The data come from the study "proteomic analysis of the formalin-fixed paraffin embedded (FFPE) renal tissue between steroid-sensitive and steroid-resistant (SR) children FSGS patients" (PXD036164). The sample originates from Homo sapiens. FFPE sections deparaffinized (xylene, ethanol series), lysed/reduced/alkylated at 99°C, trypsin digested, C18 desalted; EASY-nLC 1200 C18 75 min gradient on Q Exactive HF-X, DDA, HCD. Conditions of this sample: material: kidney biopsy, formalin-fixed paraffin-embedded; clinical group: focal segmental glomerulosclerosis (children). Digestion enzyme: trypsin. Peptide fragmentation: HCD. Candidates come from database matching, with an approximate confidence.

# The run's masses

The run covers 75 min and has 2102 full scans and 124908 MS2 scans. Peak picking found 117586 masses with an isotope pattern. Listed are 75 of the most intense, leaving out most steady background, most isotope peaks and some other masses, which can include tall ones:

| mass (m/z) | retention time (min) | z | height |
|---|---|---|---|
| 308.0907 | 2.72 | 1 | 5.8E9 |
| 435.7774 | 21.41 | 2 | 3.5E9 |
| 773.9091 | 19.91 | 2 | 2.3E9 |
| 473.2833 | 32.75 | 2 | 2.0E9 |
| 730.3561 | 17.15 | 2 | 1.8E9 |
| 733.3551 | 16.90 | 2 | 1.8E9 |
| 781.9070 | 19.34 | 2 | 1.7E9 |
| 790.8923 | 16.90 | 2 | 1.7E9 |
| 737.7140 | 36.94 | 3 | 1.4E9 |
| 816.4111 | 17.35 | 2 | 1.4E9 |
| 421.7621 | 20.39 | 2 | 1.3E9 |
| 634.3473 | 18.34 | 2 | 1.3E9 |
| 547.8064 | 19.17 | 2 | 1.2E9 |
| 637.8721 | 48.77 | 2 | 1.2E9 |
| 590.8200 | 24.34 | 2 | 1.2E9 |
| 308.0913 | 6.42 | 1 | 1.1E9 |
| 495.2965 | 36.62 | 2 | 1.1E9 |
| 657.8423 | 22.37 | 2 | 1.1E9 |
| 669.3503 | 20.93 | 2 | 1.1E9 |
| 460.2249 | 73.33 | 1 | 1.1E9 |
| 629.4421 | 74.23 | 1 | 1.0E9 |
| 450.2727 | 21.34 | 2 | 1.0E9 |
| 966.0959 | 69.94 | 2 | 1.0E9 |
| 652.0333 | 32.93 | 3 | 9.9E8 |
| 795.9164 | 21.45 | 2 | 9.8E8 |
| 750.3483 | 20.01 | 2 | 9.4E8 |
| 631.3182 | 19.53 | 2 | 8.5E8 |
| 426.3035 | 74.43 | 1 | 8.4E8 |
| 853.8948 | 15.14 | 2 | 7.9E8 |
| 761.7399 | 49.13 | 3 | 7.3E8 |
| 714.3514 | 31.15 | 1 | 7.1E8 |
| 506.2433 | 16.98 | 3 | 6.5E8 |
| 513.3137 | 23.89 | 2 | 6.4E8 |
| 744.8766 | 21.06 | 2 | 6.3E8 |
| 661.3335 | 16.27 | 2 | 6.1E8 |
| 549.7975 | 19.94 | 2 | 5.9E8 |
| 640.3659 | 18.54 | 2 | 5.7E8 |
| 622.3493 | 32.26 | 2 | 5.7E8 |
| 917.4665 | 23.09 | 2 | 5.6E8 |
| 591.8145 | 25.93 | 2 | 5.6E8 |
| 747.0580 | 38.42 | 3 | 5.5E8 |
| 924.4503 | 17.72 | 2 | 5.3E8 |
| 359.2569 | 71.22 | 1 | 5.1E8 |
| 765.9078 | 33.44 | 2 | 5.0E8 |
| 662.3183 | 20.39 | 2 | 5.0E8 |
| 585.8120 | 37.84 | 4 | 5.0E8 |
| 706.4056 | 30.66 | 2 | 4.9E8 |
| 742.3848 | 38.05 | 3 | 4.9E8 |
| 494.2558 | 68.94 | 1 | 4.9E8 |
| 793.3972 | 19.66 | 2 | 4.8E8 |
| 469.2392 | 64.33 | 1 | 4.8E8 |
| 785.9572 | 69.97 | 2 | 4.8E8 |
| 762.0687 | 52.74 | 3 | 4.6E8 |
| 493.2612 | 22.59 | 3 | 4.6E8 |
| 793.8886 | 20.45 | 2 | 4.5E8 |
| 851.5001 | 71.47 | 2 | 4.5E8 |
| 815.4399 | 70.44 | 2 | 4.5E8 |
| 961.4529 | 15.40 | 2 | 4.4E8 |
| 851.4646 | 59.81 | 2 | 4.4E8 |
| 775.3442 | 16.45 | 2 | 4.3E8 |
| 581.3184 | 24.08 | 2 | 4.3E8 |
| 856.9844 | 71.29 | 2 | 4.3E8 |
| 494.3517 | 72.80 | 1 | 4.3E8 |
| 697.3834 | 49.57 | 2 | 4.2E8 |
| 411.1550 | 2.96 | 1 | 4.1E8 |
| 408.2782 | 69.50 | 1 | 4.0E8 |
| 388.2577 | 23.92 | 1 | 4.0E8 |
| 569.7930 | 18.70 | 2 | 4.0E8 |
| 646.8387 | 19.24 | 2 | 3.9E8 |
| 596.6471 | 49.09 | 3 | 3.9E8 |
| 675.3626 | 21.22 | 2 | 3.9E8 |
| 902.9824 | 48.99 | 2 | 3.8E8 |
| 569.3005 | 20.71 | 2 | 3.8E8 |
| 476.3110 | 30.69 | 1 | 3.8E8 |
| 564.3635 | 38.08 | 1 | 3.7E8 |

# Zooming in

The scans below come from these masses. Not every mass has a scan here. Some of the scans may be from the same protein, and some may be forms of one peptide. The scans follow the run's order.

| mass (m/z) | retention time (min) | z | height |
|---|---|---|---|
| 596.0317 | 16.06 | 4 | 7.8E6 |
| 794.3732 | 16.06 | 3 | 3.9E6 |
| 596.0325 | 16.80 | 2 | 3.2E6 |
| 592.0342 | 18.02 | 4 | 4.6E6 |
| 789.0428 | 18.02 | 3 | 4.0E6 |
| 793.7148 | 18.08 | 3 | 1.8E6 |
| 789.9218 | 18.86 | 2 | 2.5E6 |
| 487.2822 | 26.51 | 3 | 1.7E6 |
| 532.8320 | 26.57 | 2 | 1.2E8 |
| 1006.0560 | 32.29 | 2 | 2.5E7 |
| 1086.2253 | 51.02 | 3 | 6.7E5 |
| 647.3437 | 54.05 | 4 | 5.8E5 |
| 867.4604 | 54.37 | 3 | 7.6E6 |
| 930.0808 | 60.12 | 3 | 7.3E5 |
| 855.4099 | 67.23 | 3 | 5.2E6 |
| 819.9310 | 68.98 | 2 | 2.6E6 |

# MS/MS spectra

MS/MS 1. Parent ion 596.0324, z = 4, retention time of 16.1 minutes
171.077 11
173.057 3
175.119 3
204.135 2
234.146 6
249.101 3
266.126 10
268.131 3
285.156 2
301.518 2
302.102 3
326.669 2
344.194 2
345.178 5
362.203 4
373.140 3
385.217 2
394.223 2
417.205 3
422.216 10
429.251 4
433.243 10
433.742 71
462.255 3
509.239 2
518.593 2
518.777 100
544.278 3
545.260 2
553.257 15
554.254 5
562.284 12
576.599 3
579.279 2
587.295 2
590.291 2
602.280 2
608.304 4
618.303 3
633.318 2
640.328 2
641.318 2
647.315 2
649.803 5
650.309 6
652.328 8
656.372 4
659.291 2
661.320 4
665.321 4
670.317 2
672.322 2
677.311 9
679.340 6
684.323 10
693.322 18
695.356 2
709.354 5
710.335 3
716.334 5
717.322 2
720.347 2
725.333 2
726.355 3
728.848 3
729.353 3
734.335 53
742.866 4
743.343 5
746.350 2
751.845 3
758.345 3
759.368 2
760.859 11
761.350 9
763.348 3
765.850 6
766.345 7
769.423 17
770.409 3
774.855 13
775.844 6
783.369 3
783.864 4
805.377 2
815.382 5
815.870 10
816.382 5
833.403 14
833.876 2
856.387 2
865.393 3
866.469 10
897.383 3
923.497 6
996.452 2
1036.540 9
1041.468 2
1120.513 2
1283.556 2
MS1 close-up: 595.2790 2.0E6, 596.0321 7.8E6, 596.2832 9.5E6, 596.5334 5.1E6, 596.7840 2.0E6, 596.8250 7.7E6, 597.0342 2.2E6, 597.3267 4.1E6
Best match: unknown

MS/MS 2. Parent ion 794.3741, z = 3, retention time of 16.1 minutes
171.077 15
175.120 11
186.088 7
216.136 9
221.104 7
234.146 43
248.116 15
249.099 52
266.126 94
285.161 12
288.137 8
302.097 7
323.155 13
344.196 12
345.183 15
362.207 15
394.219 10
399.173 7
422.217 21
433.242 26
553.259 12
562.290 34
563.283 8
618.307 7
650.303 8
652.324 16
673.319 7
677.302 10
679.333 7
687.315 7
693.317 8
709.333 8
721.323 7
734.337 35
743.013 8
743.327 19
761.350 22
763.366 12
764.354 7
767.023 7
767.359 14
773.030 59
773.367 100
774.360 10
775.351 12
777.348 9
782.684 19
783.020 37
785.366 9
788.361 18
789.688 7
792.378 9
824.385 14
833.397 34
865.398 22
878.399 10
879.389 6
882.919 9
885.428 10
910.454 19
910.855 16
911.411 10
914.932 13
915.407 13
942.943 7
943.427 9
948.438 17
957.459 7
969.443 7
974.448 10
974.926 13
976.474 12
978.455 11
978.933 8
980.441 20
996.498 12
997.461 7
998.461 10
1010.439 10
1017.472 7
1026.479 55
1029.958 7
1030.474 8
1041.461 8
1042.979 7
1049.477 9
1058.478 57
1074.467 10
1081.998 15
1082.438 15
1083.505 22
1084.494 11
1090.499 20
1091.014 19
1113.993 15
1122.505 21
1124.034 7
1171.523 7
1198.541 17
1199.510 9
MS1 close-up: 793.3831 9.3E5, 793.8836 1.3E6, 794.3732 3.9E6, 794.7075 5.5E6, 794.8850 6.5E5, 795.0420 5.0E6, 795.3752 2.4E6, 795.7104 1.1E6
Best match: HQGVMVGM[Oxidation]GQK[Methyl]DSYVGDEAQSK (0.85); anything else (0.15)
From: Actin, cytoplasmic 2 (ACTG1, P63261) (or a close relative)
Peaks accounted for: QG internal 186.088; y2-H2O 216.136; y2 234.146; b2-H2O 248.116; b2-NH3 249.099; b2 266.126; GVM internal 288.137; GDE internal 302.097; y3-H2O 344.196; y3-NH3 345.183; y3 362.207; a4 394.219; b4 422.217; y4 433.242; b5 553.259; y5 562.290; b6 652.324; y6 677.302; b13++ 693.317; b7 709.333; y7 734.337; y14++ 763.366; precursor-CH4SO+++ 773.030; precursor-CH4SO+++ isotope 773.367; precursor-H2O+++ 788.361; b8-CH4SO 792.378; b15++ 824.385; y8 833.397; y16++ 865.398; y17-CH4SO++ 882.919; y17++ 914.932; b18++ 974.926; y9-H2O 978.455; y18++ 980.441; b19++ 1010.439; y19++ 1029.958; b10 1041.461; y20-H2O++ 1049.477; y20++ 1058.478; b20++ 1074.467; y10 1083.505; y21-NH3++ 1113.993; y21++ 1122.505; y11 1198.541

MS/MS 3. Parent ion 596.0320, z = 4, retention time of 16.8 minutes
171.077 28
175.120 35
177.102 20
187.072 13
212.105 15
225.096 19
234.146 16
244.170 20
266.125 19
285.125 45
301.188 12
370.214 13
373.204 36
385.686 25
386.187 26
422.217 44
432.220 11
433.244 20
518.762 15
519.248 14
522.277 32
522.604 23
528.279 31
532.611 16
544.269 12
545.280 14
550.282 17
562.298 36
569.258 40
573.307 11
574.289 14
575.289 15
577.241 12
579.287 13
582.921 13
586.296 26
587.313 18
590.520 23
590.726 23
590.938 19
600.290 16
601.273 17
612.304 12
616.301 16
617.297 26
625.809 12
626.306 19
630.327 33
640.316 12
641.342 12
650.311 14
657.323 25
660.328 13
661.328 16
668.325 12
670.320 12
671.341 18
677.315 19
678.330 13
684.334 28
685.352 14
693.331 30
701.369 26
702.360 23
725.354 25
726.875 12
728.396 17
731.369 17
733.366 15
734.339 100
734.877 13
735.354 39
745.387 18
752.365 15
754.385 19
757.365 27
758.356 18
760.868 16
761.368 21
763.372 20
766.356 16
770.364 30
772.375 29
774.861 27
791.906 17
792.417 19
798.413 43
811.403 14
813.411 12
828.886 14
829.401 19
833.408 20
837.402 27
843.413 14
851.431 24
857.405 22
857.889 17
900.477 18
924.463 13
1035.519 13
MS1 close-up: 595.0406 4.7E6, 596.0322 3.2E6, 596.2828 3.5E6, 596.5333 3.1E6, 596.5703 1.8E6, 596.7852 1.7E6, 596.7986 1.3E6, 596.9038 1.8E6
Best match: unassigned

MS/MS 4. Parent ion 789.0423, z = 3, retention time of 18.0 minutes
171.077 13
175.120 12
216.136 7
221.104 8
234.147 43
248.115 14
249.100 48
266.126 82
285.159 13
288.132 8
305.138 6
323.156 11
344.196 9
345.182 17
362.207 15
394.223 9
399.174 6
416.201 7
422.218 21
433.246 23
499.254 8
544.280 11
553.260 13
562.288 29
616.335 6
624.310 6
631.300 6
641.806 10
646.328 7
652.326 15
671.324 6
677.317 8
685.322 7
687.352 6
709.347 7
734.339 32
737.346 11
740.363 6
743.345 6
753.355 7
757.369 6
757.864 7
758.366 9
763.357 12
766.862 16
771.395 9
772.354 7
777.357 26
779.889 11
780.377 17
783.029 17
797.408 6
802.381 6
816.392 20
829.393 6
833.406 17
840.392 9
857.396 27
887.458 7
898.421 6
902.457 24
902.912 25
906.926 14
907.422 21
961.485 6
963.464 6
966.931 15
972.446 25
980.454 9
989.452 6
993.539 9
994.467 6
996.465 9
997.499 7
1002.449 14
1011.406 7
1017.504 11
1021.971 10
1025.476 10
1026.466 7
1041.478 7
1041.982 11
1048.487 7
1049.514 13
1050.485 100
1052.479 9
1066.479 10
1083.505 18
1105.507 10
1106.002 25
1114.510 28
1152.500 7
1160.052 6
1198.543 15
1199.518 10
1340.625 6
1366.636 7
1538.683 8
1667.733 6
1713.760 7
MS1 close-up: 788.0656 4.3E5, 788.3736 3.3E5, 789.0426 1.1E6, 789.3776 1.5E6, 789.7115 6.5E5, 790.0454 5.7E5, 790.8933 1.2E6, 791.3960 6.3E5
Compared with scan 2, this peptide measures about 16.00 Da lighter. Recurring here: that scan's y4, y5, y6, y7, y8, y10, y11 and y14++. Moved by the same mass, divided by the ion's charge: scan 2's b10 to 1025.476, b13++ to 685.322, b15++ to 816.392, b18++ to 966.931, b19++ to 1002.449.
Best match: HQGVMVGMGQK[Methyl]DSYVGDEAQSK (0.85); anything else (0.15)
From: Actin, cytoplasmic 2 (ACTG1, P63261) (or a close relative)
Peaks accounted for: y2-H2O 216.136; y2 234.147; b2-H2O 248.115; b2-NH3 249.100; b2 266.126; QGV internal 285.159; b3-H2O 305.138; y3-H2O 344.196; y3-NH3 345.182; y3 362.207; a4 394.223; QGVM internal 416.201; b4 422.218; y4 433.246; y5-H2O 544.280; b5 553.260; y5 562.288; b12++ 641.806; b6 652.326; y6 677.317; b13++ 685.322; b7 709.347; y7 734.339; b14-H2O++ 757.864; b14-H2O++ isotope 758.366; y14++ 763.357; b14++ 766.862; precursor-H2O+++ 783.029; b15++ 816.392; y8 833.406; b8 840.392; y16++ 857.396; y17-NH3++ 898.421; y17++ 906.926; y17++ isotope 907.422; y18-H2O++ 963.464; b18++ 966.931; y18++ 972.446; y9 996.465; b19++ 1002.449; y19++ 1021.971; b10 1025.476; y20-H2O++ 1041.478; y20-NH3++ 1041.982; y20++ 1050.485; b20++ 1066.479; y10 1083.505; y21-H2O++ 1105.507; y21-NH3++ 1106.002; y21++ 1114.510; y11 1198.543; y12 1340.625; y16 1713.760

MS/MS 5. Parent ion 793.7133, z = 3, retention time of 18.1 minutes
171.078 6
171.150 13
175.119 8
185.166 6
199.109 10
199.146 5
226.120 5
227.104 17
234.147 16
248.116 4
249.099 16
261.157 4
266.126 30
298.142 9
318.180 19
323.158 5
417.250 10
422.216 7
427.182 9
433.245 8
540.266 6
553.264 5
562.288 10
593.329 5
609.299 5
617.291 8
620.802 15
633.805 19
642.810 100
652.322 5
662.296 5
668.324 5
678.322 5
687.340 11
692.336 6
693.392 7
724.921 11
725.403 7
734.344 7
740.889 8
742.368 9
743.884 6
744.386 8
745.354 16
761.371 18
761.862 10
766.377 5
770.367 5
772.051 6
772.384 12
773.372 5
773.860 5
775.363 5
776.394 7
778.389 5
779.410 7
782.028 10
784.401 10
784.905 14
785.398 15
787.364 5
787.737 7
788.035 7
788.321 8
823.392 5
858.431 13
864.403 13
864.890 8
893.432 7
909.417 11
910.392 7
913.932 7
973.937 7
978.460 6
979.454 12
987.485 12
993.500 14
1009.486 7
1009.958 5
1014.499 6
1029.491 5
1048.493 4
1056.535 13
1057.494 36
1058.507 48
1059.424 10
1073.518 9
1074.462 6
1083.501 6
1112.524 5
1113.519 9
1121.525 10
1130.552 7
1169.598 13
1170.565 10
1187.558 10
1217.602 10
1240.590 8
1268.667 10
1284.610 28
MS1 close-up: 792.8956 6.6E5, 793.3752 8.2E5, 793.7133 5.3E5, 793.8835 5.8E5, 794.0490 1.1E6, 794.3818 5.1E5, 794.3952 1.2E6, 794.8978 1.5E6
Best match: unassigned

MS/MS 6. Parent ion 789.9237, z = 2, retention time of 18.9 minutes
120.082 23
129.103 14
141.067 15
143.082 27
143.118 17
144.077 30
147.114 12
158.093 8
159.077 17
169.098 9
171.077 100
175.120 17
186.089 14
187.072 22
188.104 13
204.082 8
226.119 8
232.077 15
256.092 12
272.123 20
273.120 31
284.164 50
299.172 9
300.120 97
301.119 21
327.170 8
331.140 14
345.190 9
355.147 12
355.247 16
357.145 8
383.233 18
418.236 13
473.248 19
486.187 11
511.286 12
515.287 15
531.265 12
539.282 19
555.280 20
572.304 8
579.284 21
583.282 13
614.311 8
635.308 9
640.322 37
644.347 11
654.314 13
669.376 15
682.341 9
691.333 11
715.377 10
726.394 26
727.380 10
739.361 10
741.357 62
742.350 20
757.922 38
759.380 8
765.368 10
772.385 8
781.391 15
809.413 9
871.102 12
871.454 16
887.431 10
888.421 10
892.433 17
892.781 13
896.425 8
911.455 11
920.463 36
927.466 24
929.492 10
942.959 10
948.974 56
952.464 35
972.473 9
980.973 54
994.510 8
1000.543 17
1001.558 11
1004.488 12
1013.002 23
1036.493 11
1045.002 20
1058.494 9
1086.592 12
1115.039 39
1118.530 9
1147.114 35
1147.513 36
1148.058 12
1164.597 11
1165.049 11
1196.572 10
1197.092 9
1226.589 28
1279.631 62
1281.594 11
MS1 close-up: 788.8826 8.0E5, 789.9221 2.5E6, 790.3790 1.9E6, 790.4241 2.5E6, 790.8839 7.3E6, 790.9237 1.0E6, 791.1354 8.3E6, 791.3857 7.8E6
Best match: no reliable match

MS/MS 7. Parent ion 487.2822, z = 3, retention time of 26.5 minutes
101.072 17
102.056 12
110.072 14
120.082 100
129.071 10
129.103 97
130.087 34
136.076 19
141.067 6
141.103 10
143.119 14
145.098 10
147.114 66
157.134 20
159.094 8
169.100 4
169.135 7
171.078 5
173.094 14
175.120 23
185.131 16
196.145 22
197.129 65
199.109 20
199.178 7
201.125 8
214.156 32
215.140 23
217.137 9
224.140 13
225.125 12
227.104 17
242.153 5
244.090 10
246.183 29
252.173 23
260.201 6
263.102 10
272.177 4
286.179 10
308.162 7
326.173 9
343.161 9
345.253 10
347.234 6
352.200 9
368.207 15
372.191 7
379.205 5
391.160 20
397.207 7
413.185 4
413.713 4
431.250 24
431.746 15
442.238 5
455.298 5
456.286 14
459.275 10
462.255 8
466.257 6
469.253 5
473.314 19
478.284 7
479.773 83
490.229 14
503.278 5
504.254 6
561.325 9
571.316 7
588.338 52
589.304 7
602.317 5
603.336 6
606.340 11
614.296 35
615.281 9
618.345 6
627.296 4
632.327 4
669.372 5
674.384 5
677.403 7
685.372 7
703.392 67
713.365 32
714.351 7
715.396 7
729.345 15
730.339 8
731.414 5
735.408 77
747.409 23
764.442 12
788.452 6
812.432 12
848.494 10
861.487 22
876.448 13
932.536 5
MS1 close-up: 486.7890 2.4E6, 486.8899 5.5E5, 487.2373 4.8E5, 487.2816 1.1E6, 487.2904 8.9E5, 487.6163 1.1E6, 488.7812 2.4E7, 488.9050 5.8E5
Best match: EITALAPSTM[Carbamidomethyl]KIK (0.55); EITALAPSTMK[Carbamidomethyl]IK (0.15); anything else (0.30)
From: Actin, cytoplasmic 2 (ACTG1, P63261) (or a close relative), if the peptide is right
Peaks accounted for (top candidate): a1 102.056; y1-H2O 129.103; y1-NH3 130.087; y1 147.114; a2 215.140; b2-H2O 225.125; y2 260.201; b3-H2O 326.173; b4-H2O 397.207; y7++ 431.250; y5 677.403; y6-NH3 747.409; y6 764.442; y7 861.487; y8 932.536

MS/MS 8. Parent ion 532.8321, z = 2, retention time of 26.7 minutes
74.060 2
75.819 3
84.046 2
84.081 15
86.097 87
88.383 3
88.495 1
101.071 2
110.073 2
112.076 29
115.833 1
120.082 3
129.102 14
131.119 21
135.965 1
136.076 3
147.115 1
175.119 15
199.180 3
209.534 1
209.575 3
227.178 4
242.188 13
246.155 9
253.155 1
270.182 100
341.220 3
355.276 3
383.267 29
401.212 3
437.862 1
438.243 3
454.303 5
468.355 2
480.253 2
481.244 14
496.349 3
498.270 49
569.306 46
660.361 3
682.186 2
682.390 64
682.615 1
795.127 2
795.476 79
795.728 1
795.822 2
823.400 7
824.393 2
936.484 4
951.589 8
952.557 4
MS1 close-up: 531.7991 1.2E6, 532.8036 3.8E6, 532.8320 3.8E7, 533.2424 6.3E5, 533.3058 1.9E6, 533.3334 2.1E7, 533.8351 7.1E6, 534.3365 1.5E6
Best match: IK[Formyl]IIAPPER (0.65); [Formyl]-IKIIAPPER (0.25)
From: Actin, cytoplasmic 2 (ACTG1, P63261) (or a close relative)
Peaks accounted for (top candidate): immonium E-H2O 84.046; immonium L/I 86.097; y1 175.119; II-CO internal 199.180; II internal 227.178; a2 242.188; b2-NH3 253.155; b2 270.182; b3 383.267; y3 401.212; K[Formyl]IIA internal 454.303; a4 468.355; y4-H2O 480.253; y4-NH3 481.244; b4 496.349; y4 498.270; y5 569.306; y6 682.390; y7 795.476

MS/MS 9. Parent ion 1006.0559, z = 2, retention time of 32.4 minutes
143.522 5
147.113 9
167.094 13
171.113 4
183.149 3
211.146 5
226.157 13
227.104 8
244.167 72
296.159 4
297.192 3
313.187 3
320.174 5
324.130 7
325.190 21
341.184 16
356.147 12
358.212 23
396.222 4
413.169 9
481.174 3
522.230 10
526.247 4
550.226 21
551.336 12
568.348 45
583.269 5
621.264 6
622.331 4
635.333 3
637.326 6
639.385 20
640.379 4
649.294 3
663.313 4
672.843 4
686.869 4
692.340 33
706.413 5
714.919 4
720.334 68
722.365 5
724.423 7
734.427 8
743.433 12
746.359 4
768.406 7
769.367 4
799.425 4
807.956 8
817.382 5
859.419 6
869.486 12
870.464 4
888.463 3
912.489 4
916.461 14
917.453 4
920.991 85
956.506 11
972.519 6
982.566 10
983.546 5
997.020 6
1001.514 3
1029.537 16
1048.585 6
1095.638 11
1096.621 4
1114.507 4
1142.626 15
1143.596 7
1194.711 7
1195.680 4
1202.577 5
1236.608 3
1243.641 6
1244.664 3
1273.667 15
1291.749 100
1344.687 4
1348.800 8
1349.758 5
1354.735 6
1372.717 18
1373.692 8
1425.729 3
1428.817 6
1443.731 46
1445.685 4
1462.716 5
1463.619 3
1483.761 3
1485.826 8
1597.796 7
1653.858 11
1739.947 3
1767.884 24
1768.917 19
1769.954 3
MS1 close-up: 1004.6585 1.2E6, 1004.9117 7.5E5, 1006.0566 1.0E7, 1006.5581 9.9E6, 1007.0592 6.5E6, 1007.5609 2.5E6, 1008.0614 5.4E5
Best match: VAPEEH[Carbamidomethyl]PVLLTEAPLNPK (0.45); VAPEE[Carbamidomethyl]HPVLLTEAPLNPK (0.15); VAPE[Carbamidomethyl]EHPVLLTEAPLNPK (0.05); anything else (0.35)
From: Actin, cytoplasmic 2 (ACTG1, P63261) (or a close relative), if the peptide is right
Peaks accounted for (top candidate): y1 147.113; b2 171.113; PL-CO internal 183.149; PL internal 211.146; y2-H2O 226.157; PE internal 227.104; y2 244.167; EH[Carbamidomethyl] internal 324.130; PLN internal 325.190; y3-NH3 341.184; PEE internal 356.147; y3 358.212; b5 526.247; PEEH[Carbamidomethyl] internal 550.226; y5 568.348; b11++ 622.331; y6 639.385; b12++ 686.869; a6 692.340; b6 720.334; b13++ 722.365; y13-H2O++ 734.427; y13++ 743.433; y14-NH3++ 799.425; y14++ 807.956; b7 817.382; y8 869.486; a8 888.463; y16-NH3++ 912.489; b8 916.461; y16++ 920.991; y17++ 956.506; y9 982.566; b9 1029.537; y10 1095.638; b10 1142.626; y11 1194.711; y12 1291.749; b12 1372.717; b13-H2O 1425.729; b13 1443.731; y13 1485.826; b15 1653.858

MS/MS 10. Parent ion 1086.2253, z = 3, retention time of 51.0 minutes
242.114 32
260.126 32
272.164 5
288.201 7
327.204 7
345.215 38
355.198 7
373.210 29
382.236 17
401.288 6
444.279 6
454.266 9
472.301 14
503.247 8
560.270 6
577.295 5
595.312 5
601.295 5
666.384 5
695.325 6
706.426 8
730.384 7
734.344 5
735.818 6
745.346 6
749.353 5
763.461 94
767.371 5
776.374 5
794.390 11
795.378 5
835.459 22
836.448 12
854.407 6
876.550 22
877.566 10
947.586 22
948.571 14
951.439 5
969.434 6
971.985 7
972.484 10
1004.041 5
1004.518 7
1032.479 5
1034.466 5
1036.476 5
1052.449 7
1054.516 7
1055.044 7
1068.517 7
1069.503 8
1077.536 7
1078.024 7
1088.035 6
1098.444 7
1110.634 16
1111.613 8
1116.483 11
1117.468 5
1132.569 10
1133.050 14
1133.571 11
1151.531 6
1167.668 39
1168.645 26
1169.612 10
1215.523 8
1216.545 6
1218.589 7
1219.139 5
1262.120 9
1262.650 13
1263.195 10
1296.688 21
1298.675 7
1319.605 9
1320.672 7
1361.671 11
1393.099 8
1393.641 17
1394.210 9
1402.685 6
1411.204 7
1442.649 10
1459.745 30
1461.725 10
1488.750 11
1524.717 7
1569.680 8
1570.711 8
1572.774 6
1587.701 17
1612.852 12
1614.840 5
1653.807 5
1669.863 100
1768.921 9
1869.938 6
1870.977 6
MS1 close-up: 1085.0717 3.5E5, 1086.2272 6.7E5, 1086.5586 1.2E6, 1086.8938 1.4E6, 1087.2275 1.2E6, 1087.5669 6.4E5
Best match: TTGIVM[Oxidation]DSGDGVTHTVPIYEGYALPH[Carbamidomethyl]AILR (0.40); anything else (0.60)
From: Actin, cytoplasmic 2 (ACTG1, P63261) (or a close relative), if the peptide is right
Peaks accounted for: b3-H2O 242.114; b3 260.126; TGI internal 272.164; y2 288.201; a4 345.215; b4-H2O 355.198; b4 373.210; y6++ 382.236; y3 401.288; b5-H2O 454.266; PIYEG internal 560.270; b6-H2O 601.295; y12++ 730.384; b7 734.344; b15-H2O++ 735.818; y6 763.461; y14++ 835.459; y7 876.550; y8 947.586; y17++ 1004.041; b20-H2O++ 1036.476; y9 1110.634; y10 1167.668; y11 1296.688; y12 1459.745; b16 1587.701

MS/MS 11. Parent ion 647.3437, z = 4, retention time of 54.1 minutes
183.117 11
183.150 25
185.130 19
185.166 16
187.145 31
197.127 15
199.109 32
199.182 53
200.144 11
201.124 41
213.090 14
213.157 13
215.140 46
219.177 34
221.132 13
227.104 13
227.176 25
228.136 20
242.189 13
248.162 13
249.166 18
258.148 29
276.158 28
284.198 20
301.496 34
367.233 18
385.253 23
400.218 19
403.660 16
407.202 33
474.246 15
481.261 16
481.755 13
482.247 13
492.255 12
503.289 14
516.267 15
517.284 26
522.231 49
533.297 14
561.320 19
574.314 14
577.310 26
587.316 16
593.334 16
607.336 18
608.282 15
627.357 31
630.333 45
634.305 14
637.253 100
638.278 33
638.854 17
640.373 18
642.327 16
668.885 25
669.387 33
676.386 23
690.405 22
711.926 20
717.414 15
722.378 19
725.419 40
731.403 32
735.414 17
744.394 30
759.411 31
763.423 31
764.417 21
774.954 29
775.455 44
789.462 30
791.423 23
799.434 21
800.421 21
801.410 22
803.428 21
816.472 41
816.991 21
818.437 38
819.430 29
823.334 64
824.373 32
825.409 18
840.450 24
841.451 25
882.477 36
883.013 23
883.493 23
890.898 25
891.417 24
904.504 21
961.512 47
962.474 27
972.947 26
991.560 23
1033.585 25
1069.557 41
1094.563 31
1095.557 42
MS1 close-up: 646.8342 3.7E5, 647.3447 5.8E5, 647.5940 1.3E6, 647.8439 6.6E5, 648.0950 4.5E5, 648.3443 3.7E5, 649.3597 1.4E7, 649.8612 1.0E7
Best match: GILTLK[Methyl]YPIEHGIVTNWDDMEK (0.20); GILTLKYPIE[Methyl]HGIVTNWDDMEK (0.05); anything else (0.75)
From: Actin, cytoplasmic 2 (ACTG1, P63261) (or a close relative), if the peptide is right
Peaks accounted for (top candidate): y2-H2O 258.148; y2 276.158; b3 284.198; b4-H2O 367.233; y6-NH3++ 403.660; y3 407.202; y4 522.231; y5 637.253; b11++ 640.373; b12++ 668.885; b12++ isotope 669.387; b13++ 725.419; b14++ 774.954; b14++ isotope 775.455; b15-H2O++ 816.472; y6 823.334

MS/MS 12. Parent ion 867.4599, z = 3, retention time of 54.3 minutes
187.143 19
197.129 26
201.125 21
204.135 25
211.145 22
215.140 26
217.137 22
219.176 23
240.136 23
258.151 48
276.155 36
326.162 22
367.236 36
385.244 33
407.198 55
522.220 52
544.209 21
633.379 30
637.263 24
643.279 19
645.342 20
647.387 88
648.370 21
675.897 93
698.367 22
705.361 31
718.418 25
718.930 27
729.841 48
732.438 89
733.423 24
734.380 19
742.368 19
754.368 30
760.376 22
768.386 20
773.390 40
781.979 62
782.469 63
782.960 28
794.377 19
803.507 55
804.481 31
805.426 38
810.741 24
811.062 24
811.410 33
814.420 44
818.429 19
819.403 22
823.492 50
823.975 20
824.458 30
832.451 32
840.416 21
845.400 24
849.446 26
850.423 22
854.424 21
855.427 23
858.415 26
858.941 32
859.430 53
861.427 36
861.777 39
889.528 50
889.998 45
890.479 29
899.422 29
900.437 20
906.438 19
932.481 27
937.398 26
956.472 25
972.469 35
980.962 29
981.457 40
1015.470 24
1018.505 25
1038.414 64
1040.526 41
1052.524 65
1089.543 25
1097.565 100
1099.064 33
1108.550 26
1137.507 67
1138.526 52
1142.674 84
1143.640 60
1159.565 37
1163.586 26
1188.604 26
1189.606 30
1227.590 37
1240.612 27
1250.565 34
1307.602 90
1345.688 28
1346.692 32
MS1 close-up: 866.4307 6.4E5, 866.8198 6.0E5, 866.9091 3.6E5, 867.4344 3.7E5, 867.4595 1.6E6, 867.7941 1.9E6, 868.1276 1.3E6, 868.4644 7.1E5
Best match: no reliable match

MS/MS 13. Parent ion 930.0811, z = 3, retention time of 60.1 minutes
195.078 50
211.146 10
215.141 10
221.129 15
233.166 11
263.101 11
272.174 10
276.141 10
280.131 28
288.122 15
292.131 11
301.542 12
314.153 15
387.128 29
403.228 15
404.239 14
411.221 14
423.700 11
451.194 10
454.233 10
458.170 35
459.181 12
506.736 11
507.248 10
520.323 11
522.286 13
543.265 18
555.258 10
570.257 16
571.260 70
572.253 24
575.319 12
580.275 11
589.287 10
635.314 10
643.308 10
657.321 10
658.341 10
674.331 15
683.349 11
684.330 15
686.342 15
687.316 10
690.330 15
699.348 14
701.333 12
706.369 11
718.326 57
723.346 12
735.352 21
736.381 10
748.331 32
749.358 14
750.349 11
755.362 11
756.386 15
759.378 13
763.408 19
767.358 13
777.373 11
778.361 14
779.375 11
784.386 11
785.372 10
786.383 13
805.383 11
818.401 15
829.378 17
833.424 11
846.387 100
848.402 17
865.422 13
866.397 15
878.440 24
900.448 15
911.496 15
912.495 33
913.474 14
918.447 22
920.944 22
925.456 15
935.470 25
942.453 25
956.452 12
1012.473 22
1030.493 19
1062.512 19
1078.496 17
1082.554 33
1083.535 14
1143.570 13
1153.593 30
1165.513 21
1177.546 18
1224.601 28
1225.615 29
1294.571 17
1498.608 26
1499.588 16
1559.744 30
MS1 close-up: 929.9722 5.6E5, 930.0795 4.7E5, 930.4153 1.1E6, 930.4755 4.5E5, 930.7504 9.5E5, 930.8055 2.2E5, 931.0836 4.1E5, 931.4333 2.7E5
Best match: C[Carbamidomethyl]PEALFQPSFLGM[Oxidation]ESC[Carbamidomethyl]GIHETTFN (0.90)
From: Actin, cytoplasmic 2 (ACTG1, P63261) (or a close relative)
Peaks accounted for: y2-NH3 263.101; y2 280.131; b3 387.128; b4 458.170; a5 543.265; b5 571.260; a6 690.330; b6 718.326; y6 748.331; b7 846.387; y8 918.447; b9-H2O 1012.473; b9 1030.493; y10 1165.513; b10 1177.546; y11 1294.571; y13 1498.608

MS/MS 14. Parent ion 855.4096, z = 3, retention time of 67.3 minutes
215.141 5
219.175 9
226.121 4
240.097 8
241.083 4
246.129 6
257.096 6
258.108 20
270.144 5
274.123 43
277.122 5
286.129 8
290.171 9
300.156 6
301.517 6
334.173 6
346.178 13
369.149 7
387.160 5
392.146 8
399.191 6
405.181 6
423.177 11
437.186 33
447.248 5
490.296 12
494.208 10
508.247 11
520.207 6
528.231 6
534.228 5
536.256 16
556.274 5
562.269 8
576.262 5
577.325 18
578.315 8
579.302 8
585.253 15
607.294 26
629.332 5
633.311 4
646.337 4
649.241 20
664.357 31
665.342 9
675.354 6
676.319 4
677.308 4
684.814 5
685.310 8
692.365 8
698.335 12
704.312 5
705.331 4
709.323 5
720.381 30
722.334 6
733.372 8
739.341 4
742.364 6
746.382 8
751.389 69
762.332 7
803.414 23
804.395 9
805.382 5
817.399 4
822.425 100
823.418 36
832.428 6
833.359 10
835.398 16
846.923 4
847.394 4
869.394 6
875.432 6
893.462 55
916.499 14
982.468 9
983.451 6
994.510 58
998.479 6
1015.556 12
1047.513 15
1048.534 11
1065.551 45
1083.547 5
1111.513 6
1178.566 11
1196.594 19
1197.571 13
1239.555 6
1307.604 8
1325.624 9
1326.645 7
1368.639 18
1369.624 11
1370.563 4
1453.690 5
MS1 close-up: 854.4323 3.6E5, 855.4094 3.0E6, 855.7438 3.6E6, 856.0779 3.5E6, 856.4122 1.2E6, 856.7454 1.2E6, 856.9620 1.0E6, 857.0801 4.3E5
Best match: LC[Carbamidomethyl]YVALDFEQEMATAASSSSLE[Methyl]K (0.70); LC[Carbamidomethyl]YVALDFEQEMATAASSSSLEK[Methyl] (0.20)
From: Actin, cytoplasmic 2 (ACTG1, P63261) (or a close relative)
Peaks accounted for (top candidate): EQ-H2O internal 240.097; a2 246.129; EQ internal 258.108; b2 274.123; y2 290.171; ALD internal 300.156; DFE internal 392.146; FEQ internal 405.181; b3 437.186; y4 490.296; C[Carbamidomethyl]YVA internal 494.208; DFEQ internal 520.207; b4 536.256; y5 577.325; a5 579.302; b5 607.294; y6-H2O 646.337; y6 664.357; b6 720.381; y7-H2O 733.372; y7 751.389; y8-NH3 805.382; b7-H2O 817.399; y8 822.425; b7 835.398; y9 893.462; b8 982.468; y10 994.510; y11-NH3 1048.534; y11 1065.551; b9 1111.513; y12-H2O 1178.566; y12 1196.594; b10 1239.555; y13-H2O 1307.604; y13 1325.624; b11 1368.639; y14 1453.690

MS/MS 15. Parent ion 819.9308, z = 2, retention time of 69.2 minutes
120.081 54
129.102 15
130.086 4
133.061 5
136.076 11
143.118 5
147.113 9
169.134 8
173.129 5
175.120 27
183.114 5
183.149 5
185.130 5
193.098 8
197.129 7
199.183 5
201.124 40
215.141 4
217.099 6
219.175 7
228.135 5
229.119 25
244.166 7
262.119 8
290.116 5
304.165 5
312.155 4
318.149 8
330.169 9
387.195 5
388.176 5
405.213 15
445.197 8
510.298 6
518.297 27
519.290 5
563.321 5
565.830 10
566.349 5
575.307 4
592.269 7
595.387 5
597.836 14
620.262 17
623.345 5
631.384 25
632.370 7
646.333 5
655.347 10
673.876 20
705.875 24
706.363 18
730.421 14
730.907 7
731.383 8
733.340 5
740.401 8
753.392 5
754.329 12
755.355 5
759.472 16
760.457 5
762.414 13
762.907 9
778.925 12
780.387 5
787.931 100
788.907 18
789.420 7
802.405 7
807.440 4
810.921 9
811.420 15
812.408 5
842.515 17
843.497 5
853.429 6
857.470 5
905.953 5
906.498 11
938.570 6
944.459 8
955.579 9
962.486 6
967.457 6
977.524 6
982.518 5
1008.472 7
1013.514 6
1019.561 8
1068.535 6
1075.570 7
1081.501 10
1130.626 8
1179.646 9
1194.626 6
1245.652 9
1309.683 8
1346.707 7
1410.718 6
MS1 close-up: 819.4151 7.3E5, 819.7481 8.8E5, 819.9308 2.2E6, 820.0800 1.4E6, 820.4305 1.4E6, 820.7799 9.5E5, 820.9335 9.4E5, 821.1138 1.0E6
Best match: not identified

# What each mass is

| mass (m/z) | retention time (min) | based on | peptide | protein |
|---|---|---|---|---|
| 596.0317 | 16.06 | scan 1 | unknown | - |
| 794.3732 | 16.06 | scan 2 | HQGVMVGM[Oxidation]GQK[Methyl]DSYVGDEAQSK | ACTG1 (or a close relative) |
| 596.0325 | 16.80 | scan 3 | unknown | - |
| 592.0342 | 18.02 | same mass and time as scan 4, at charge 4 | HQGVMVGMGQK[Methyl]DSYVGDEAQSK | ACTG1 (or a close relative) |
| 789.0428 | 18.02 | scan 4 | HQGVMVGMGQK[Methyl]DSYVGDEAQSK | ACTG1 (or a close relative) |
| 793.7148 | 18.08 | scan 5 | unknown | - |
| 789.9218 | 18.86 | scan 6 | unknown | - |
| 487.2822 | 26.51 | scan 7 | EITALAPSTM[Carbamidomethyl]KIK (uncertain) | ACTG1 (or a close relative), if the peptide is right |
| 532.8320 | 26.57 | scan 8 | IK[Formyl]IIAPPER (site uncertain) | ACTG1 (or a close relative) |
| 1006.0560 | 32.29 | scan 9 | VAPEEH[Carbamidomethyl]PVLLTEAPLNPK (only a guess) | ACTG1 (or a close relative), if the peptide is right |
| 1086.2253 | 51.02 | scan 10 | TTGIVM[Oxidation]DSGDGVTHTVPIYEGYALPH[Carbamidomethyl]AILR (only a guess) | ACTG1 (or a close relative), if the peptide is right |
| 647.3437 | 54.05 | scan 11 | GILTLK[Methyl]YPIEHGIVTNWDDMEK (only a guess) | ACTG1 (or a close relative), if the peptide is right |
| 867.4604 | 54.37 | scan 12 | unknown | - |
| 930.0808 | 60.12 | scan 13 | C[Carbamidomethyl]PEALFQPSFLGM[Oxidation]ESC[Carbamidomethyl]GIHETTFN | ACTG1 (or a close relative) |
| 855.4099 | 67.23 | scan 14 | LC[Carbamidomethyl]YVALDFEQEMATAASSSSLE[Methyl]K (site uncertain) | ACTG1 (or a close relative) |
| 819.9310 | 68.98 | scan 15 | unknown | - |

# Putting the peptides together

- Scans 2, 4, 8, 13 and 14: 4 peptides of Actin, cytoplasmic 2 (ACTG1, P63261). These scans cover residues 40-61, 216-238, 257-280 and 327-335 of its 375 residues. Each could also come from a close relative. Scans 7, 9, 10 and 11 may belong here too.